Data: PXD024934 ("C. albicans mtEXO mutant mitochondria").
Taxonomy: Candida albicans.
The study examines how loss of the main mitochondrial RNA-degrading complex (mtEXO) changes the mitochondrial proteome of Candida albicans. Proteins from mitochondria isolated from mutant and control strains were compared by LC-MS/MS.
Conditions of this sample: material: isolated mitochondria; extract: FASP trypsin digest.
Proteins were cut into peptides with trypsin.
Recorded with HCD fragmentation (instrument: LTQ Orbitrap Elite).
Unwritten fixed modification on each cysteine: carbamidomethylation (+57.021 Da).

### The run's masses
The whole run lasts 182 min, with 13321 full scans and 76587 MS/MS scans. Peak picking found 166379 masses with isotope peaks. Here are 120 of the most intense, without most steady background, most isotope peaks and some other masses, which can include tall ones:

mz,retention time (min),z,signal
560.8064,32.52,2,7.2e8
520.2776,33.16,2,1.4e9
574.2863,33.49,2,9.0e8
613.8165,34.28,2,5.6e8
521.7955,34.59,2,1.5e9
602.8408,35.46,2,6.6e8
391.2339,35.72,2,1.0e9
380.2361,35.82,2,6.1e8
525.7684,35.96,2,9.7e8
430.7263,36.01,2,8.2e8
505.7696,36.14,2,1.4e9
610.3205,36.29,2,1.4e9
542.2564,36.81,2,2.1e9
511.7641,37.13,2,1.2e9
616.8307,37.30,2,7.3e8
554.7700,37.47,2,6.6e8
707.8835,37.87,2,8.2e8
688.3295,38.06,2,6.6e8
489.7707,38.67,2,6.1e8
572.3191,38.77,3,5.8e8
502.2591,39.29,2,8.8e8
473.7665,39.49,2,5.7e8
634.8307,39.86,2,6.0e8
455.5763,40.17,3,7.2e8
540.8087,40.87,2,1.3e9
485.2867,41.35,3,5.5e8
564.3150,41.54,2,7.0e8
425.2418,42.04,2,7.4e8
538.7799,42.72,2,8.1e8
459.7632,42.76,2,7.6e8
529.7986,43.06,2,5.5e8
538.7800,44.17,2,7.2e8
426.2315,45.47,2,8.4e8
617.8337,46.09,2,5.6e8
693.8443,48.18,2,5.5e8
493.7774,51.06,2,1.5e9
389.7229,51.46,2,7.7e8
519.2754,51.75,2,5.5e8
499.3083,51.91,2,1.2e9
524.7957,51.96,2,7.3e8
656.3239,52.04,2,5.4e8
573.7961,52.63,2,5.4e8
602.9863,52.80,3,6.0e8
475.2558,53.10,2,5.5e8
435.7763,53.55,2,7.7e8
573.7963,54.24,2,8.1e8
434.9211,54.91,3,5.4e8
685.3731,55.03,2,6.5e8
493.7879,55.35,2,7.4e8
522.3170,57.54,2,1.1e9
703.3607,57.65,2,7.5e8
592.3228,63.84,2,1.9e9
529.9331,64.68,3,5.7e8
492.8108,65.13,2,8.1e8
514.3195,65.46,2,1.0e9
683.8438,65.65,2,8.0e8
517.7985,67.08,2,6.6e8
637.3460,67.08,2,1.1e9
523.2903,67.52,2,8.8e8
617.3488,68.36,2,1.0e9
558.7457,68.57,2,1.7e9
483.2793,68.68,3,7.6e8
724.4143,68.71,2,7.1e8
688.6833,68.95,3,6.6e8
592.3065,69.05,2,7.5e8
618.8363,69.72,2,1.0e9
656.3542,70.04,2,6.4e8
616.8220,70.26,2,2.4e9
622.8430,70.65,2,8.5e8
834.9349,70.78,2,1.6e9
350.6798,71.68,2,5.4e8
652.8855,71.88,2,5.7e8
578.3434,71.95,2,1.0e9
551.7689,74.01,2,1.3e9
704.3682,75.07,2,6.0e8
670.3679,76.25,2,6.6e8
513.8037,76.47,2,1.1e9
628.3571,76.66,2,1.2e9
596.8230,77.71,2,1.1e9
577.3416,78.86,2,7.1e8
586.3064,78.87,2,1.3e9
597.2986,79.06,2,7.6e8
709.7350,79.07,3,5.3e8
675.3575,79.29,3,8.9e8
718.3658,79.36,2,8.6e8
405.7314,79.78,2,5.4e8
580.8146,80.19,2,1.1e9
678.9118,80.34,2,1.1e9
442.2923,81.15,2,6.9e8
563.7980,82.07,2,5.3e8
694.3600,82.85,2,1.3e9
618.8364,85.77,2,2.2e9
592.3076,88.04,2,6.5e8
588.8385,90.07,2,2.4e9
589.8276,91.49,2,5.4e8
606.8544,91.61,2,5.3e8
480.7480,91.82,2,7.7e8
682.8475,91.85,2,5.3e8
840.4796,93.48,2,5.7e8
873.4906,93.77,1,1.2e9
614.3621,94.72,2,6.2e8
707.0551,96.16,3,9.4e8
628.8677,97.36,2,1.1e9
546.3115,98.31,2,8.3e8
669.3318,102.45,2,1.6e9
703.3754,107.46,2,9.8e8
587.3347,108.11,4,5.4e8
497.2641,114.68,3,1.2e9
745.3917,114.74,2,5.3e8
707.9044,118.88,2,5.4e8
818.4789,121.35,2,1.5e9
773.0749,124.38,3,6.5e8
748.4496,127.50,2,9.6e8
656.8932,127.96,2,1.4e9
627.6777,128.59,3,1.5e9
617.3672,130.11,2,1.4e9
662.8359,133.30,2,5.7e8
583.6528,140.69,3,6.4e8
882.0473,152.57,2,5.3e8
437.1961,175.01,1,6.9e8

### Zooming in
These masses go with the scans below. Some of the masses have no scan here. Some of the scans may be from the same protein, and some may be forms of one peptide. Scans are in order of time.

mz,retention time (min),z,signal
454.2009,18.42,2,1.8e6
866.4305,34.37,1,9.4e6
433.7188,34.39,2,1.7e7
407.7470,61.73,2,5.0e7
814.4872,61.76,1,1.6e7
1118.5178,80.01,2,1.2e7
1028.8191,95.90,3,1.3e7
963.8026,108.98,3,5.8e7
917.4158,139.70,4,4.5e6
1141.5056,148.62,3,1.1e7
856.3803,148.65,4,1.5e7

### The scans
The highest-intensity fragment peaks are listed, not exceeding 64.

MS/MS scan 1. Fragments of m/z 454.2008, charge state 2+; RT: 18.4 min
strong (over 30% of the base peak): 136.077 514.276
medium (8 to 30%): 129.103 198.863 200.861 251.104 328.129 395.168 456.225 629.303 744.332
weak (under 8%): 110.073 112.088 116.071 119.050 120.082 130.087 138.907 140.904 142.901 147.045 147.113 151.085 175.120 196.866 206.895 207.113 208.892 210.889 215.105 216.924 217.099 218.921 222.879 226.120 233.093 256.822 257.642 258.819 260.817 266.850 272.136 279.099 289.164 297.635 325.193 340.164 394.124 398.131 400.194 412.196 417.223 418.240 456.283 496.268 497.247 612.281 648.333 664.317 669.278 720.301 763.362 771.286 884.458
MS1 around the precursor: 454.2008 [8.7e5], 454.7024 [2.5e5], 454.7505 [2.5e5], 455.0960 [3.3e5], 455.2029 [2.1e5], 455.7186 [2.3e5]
Matches:
  YDDPQNR | 0.99
Fragment ions: 112.09 -> immonium R-NH3; 136.08 -> immonium Y; 175.12 -> y1+; 226.12 -> int. PQ; 251.10 -> a2+; 257.64 -> y4++; 272.14 -> y2-NH3+; 279.10 -> b2+; 289.16 -> y2+; 340.16 -> int. PQN; 394.12 -> b3+; 400.19 -> y3-NH3+; 417.22 -> y3+; 496.27 -> y4-H2O+; 497.25 -> y4-NH3+; 514.28 -> y4+; 612.28 -> y5-NH3+; 629.30 -> y5+; 744.33 -> y6+

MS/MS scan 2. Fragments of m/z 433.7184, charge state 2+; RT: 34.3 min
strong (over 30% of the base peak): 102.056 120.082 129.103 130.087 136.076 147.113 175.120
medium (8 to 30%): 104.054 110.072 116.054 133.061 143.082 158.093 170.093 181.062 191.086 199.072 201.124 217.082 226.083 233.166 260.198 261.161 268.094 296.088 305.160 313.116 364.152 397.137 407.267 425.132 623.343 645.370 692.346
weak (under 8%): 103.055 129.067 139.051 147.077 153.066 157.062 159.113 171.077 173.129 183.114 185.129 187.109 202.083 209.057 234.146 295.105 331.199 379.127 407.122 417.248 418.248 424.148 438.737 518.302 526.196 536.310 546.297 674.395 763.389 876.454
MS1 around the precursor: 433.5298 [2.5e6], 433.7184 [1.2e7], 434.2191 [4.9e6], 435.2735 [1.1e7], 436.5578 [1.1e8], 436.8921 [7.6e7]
Matches:
  ENSEFIK | 0.99
Fragment ions: 102.06 -> a1+; 120.08 -> immonium F; 129.10 -> y1-H2O+; 130.09 -> y1-NH3+; 147.11 -> y1+; 226.08 -> b2-H2O+; 260.20 -> y2+; 313.12 -> b3-H2O+; 364.15 -> int. SEF; 407.27 -> y3+; 518.30 -> y4-H2O+; 536.31 -> y4+; 623.34 -> y5+

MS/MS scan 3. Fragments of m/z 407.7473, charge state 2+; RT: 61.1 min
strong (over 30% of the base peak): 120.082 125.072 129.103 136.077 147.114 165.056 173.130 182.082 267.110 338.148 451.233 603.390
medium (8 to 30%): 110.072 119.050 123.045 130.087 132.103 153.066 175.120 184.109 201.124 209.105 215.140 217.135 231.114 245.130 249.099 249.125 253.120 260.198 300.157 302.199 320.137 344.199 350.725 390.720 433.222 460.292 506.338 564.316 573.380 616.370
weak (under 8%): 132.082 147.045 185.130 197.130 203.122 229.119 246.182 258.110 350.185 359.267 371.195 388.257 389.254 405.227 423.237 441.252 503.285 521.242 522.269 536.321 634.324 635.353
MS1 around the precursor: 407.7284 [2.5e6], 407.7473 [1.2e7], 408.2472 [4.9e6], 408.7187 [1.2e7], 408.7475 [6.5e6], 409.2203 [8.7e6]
Matches:
  NPPFVLK | 0.99
Fragment ions: 120.08 -> immonium F; 129.10 -> y1-H2O+; 130.09 -> y1-NH3+; 147.11 -> y1+; 184.11 -> a2+; 260.20 -> y2+; 302.20 -> y5++; 350.73 -> y6++; 359.27 -> y3+; 506.34 -> y4+; 603.39 -> y5+

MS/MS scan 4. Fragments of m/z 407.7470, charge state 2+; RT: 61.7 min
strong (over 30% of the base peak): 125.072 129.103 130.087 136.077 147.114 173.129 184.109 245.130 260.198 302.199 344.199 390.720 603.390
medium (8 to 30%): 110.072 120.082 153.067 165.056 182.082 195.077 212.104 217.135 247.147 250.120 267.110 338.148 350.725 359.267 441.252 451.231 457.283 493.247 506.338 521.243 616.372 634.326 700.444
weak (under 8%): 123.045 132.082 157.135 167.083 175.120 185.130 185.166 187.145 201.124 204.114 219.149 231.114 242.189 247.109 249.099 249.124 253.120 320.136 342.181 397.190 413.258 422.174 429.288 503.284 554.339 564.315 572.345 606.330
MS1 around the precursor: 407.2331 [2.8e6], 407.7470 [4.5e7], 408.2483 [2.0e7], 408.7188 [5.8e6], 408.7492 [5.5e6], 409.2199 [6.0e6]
Same precursor as scan 3. Recurring here: that scan's y1+, y2+, y3+, y4+, y5+, y5++ and y6++.
Matches:
  NPPFVLK | 0.99
Fragment ions: 120.08 -> immonium F; 129.10 -> y1-H2O+; 130.09 -> y1-NH3+; 147.11 -> y1+; 184.11 -> a2+; 195.08 -> b2-NH3+; 212.10 -> b2+; 242.19 -> y2-H2O+; 260.20 -> y2+; 302.20 -> y5++; 342.18 -> int. PPF; 344.20 -> int. PFV; 350.73 -> y6++; 359.27 -> y3+; 441.25 -> int. PPFV; 457.28 -> int. PFVL; 506.34 -> y4+; 554.34 -> int. PPFVL; 603.39 -> y5+; 700.44 -> y6+

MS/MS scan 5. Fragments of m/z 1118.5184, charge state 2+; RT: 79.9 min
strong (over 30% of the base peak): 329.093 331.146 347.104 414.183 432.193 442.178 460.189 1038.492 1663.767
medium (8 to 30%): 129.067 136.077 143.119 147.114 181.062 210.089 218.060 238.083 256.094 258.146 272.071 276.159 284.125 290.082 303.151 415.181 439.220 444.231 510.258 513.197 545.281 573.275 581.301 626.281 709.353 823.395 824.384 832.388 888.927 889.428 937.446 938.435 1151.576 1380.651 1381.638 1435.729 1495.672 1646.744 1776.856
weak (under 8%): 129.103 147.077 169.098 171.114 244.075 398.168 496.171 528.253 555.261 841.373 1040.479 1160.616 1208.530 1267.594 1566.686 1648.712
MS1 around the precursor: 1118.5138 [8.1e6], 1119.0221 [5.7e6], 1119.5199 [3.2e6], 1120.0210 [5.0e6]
Matches:
  ECGILPADNDITNNQAAYEK | 0.99
Fragment ions: 129.10 -> y1-H2O+; 136.08 -> immonium Y; 143.12 -> int. GI-CO; 147.11 -> y1+; 169.10 -> int. PA; 171.11 -> int. GI; 218.06 -> int. CG; 258.15 -> y2-H2O+; 272.07 -> b2-H2O+; 276.16 -> y2+; 284.13 -> int. PAD; 290.08 -> b2+; 329.09 -> b3-H2O+; 331.15 -> int. CGI; 347.10 -> b3+; 398.17 -> int. PADN; 432.19 -> a4+; 439.22 -> y3+; 442.18 -> b4-H2O+; 444.23 -> int. CGIL; 460.19 -> b4+; 510.26 -> y4+; 513.20 -> int. PADND; 545.28 -> a5+; 555.26 -> b5-H2O+; 573.28 -> b5+; 581.30 -> y5+; 626.28 -> int. PADNDI; 709.35 -> y6+; 823.40 -> y7+; 832.39 -> y15++; 888.93 -> y16++; 889.43 -> y16++ M+1; 937.45 -> y8+; 1038.49 -> y9+; 1151.58 -> y10+; 1380.65 -> y12+; 1495.67 -> y13+; 1646.74 -> y15-NH3+; 1663.77 -> y15+; 1776.86 -> y16+

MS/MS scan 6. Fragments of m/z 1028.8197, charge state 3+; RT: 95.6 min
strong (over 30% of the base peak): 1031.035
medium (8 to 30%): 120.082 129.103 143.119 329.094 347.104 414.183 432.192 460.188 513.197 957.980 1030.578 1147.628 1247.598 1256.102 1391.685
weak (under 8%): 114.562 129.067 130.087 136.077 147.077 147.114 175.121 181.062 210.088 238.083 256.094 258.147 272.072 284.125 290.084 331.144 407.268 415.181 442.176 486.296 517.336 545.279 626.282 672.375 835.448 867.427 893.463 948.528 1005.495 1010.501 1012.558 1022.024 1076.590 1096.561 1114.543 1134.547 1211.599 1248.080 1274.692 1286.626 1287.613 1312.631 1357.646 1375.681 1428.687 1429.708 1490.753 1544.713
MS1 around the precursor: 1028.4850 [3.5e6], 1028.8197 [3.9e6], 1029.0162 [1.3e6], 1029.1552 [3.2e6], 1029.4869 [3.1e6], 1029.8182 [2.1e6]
Matches:
  ECGILPADNDITNNQAAYEKENSEFIK with an M+1 precursor | 0.90
Fragment ions: 120.08 -> immonium F; 129.10 -> y1-H2O+; 130.09 -> y1-NH3+; 136.08 -> immonium Y; 147.11 -> y1+; 272.07 -> b2-H2O+; 284.13 -> int. PAD; 290.08 -> b2+; 329.09 -> b3-H2O+; 331.14 -> int. CGI; 347.10 -> b3+; 407.27 -> y3+; 432.19 -> a4+; 442.18 -> b4-H2O+; 460.19 -> b4+; 513.20 -> int. PADND; 626.28 -> int. PADNDI; 1114.54 -> y19++; 1247.60 -> y22-NH3++; 1256.10 -> y22++; 1286.63 -> y10+; 1312.63 -> y23++; 1357.65 -> y11+; 1428.69 -> y12+

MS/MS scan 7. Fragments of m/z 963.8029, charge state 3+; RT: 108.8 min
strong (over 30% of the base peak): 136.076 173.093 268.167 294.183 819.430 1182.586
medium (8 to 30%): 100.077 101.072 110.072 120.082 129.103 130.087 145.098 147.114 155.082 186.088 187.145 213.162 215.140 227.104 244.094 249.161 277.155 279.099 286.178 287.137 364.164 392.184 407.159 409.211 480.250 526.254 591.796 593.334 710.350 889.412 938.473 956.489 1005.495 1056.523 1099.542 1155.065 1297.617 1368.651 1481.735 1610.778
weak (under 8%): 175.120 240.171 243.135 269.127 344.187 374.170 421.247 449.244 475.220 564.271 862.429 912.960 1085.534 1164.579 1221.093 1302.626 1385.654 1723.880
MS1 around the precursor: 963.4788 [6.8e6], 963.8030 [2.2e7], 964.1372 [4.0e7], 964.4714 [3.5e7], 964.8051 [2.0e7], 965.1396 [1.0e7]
Matches:
  ATIYDQSTGQTIELADPEHPELADFK | 0.99
Fragment ions: 101.07 -> immonium Q; 110.07 -> immonium H; 120.08 -> immonium F; 129.10 -> y1-H2O+; 130.09 -> y1-NH3+; 136.08 -> immonium Y; 145.10 -> a2+; 147.11 -> y1+; 155.08 -> b2-H2O+; 173.09 -> b2+; 186.09 -> int. GQ; 187.15 -> int. TI-CO; 215.14 -> int. TI; 227.10 -> int. PE; 243.14 -> int. IE; 244.09 -> int. DQ; 268.17 -> b3-H2O+; 269.13 -> int. TGQ-H2O; 277.16 -> y2-NH3+; 279.10 -> int. YD; 286.18 -> b3+; 287.14 -> int. TGQ; 294.18 -> y2+; 344.19 -> int. TIE; 364.16 -> int. PEH; 374.17 -> int. QSTG; 392.18 -> y3-NH3+; 407.16 -> int. YDQ; 409.21 -> y3+; 421.25 -> a4+; 449.24 -> b4+; 480.25 -> y4+; 526.25 -> int. PELAD; 564.27 -> b5+; 591.80 -> y10++; 593.33 -> y5+; 819.43 -> y7+; 862.43 -> y15++; 912.96 -> y16++; 938.47 -> y8-H2O+; 956.49 -> y8+; 1005.50 -> y18++; 1085.53 -> y9+; 1099.54 -> y20++; 1155.07 -> y21-NH3++; 1164.58 -> y10-H2O+; 1182.59 -> y10+; 1221.09 -> y22++; 1297.62 -> y11+; 1302.63 -> y23++; 1368.65 -> y12+; 1481.74 -> y13+; 1610.78 -> y14+

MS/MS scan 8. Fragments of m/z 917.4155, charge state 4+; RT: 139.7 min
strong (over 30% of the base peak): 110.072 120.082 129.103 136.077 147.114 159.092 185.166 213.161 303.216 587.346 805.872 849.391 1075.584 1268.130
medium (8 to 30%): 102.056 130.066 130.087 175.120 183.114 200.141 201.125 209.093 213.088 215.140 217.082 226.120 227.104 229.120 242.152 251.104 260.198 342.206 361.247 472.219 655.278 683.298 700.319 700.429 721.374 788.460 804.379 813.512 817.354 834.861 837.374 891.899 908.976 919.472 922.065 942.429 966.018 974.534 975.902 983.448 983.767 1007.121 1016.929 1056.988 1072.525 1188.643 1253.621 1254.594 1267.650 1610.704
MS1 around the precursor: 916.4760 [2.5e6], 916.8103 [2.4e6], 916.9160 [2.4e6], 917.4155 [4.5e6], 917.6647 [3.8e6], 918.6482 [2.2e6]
Matches:
  NKNDPMHIDEDMLDLWSPDYYDHVSDSTALK with an M+2 precursor | 0.90
Fragment ions: 102.06 -> immonium E; 110.07 -> immonium H; 129.10 -> y1-H2O+; 130.09 -> y1-NH3+; 136.08 -> immonium Y; 147.11 -> y1+; 159.09 -> immonium W; 226.12 -> b2-NH3+; 260.20 -> y2+; 342.21 -> int. LDL; 472.22 -> b4+; 655.28 -> b11++; 700.32 -> b6+; 721.37 -> y7+; 805.87 -> y14++; 834.86 -> b14++; 837.37 -> b7+; 849.39 -> y15++; 942.43 -> y16++; 1072.53 -> y10+

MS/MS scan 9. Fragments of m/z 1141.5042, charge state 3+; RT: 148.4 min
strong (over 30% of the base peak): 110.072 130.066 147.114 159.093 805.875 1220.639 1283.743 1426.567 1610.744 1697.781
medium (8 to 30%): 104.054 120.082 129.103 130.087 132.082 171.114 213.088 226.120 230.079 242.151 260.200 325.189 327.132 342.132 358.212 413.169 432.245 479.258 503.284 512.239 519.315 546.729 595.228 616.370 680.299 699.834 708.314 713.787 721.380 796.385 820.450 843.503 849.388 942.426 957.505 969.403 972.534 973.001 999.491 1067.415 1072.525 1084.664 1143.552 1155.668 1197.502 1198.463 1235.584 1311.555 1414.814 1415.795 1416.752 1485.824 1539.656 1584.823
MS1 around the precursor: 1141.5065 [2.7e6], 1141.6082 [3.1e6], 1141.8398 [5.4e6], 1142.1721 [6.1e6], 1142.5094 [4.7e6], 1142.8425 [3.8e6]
Matches:
  NDPMHIDEDMLDLWSPDYYDHVSDSTALK | 0.99
Fragment ions: 104.05 -> immonium M; 110.07 -> immonium H; 129.10 -> y1-H2O+; 130.09 -> y1-NH3+; 147.11 -> y1+; 159.09 -> immonium W; 213.09 -> int. DP; 230.08 -> b2+; 260.20 -> y2+; 327.13 -> b3+; 479.26 -> y9++; 519.32 -> y5+; 595.23 -> b5+; 699.83 -> y12++; 708.31 -> b6+; 713.79 -> b12++; 721.38 -> y7+; 805.88 -> y14++; 820.45 -> y8+; 849.39 -> y15++; 942.43 -> y16++; 957.51 -> y9+; 1067.42 -> b9+; 1072.53 -> y10+; 1198.46 -> b10+; 1235.58 -> y11+; 1311.56 -> b11+; 1426.57 -> b12+; 1539.66 -> b13+; 1610.74 -> y14+; 1697.78 -> y15+

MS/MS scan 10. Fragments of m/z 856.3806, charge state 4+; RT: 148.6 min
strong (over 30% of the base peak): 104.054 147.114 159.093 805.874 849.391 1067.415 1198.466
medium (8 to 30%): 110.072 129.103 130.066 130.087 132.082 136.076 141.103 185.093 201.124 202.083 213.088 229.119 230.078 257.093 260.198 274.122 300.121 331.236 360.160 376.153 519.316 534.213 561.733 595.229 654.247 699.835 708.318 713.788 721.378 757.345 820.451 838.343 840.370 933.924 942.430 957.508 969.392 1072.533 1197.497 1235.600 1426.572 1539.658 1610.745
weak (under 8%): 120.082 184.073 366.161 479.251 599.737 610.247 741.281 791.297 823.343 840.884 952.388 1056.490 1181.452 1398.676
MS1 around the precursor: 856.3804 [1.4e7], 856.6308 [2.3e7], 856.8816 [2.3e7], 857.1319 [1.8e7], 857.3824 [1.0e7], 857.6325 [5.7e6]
Same neutral mass as scan 9, at another charge and at about the same time. Shared peaks include that scan's y9++, y10+, y11+, y12++, y14+, y14++, y15++ and y16++.
Matches:
  NDPMHIDEDMLDLWSPDYYDHVSDSTALK | 0.99
Fragment ions: 104.05 -> immonium M; 110.07 -> immonium H; 129.10 -> y1-H2O+; 130.09 -> y1-NH3+; 136.08 -> immonium Y; 147.11 -> y1+; 159.09 -> immonium W; 185.09 -> int. SP; 201.12 -> int. ID-CO; 202.08 -> a2+; 213.09 -> int. DP; 229.12 -> int. ID; 230.08 -> b2+; 260.20 -> y2+; 274.12 -> int. WS; 300.12 -> int. SPD; 331.24 -> y3+; 360.16 -> int. DML; 366.16 -> int. PMH; 376.15 -> int. PDY; 479.25 -> y9++; 519.32 -> y5+; 534.21 -> b9++; 595.23 -> b5+; 599.74 -> b10++; 654.25 -> int. PDYYD; 699.84 -> y12++; 708.32 -> b6+; 713.79 -> b12++; 721.38 -> y7+; 757.35 -> y13++; 805.87 -> y14++; 820.45 -> y8+; 823.34 -> b7+; 840.88 -> y15-NH3++; 849.39 -> y15++; 933.92 -> y16-NH3++; 942.43 -> y16++; 952.39 -> b8+; 957.51 -> y9+; 1056.49 -> y18++; 1067.42 -> b9+; 1072.53 -> y10+; 1198.47 -> b10+; 1235.60 -> y11+; 1426.57 -> b12+; 1539.66 -> b13+; 1610.75 -> y14+

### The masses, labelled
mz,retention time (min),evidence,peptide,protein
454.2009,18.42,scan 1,YDDPQNR,Uncharacterized protein (A0A1D8PHY0)
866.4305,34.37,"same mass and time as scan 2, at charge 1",ENSEFIK,Uncharacterized protein (A0A1D8PHY0)
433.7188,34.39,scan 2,ENSEFIK,Uncharacterized protein (A0A1D8PHY0)
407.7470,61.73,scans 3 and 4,NPPFVLK,Uncharacterized protein (A0A1D8PHY0)
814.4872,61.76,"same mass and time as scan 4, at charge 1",NPPFVLK,Uncharacterized protein (A0A1D8PHY0)
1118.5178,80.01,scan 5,ECGILPADNDITNNQAAYEK,Uncharacterized protein (A0A1D8PHY0)
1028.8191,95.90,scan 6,ECGILPADNDITNNQAAYEKENSEFIK with an M+1 precursor,Uncharacterized protein (A0A1D8PHY0)
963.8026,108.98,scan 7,ATIYDQSTGQTIELADPEHPELADFK,Uncharacterized protein (A0A1D8PHY0)
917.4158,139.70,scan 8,NKNDPMHIDEDMLDLWSPDYYDHVSDSTALK with an M+2 precursor,Uncharacterized protein (A0A1D8PHY0)
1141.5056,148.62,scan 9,NDPMHIDEDMLDLWSPDYYDHVSDSTALK,Uncharacterized protein (A0A1D8PHY0)
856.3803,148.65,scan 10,NDPMHIDEDMLDLWSPDYYDHVSDSTALK,Uncharacterized protein (A0A1D8PHY0)

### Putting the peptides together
- Scans 1, 2, 3, 4, 5, 6, 7, 8, 9 and 10: 8 peptides of Uncharacterized protein (CAALFM_C207550WA, A0A1D8PHY0). These scans cover residues 39-71, 80-86, 88-118 and 181-207 of its 211 residues.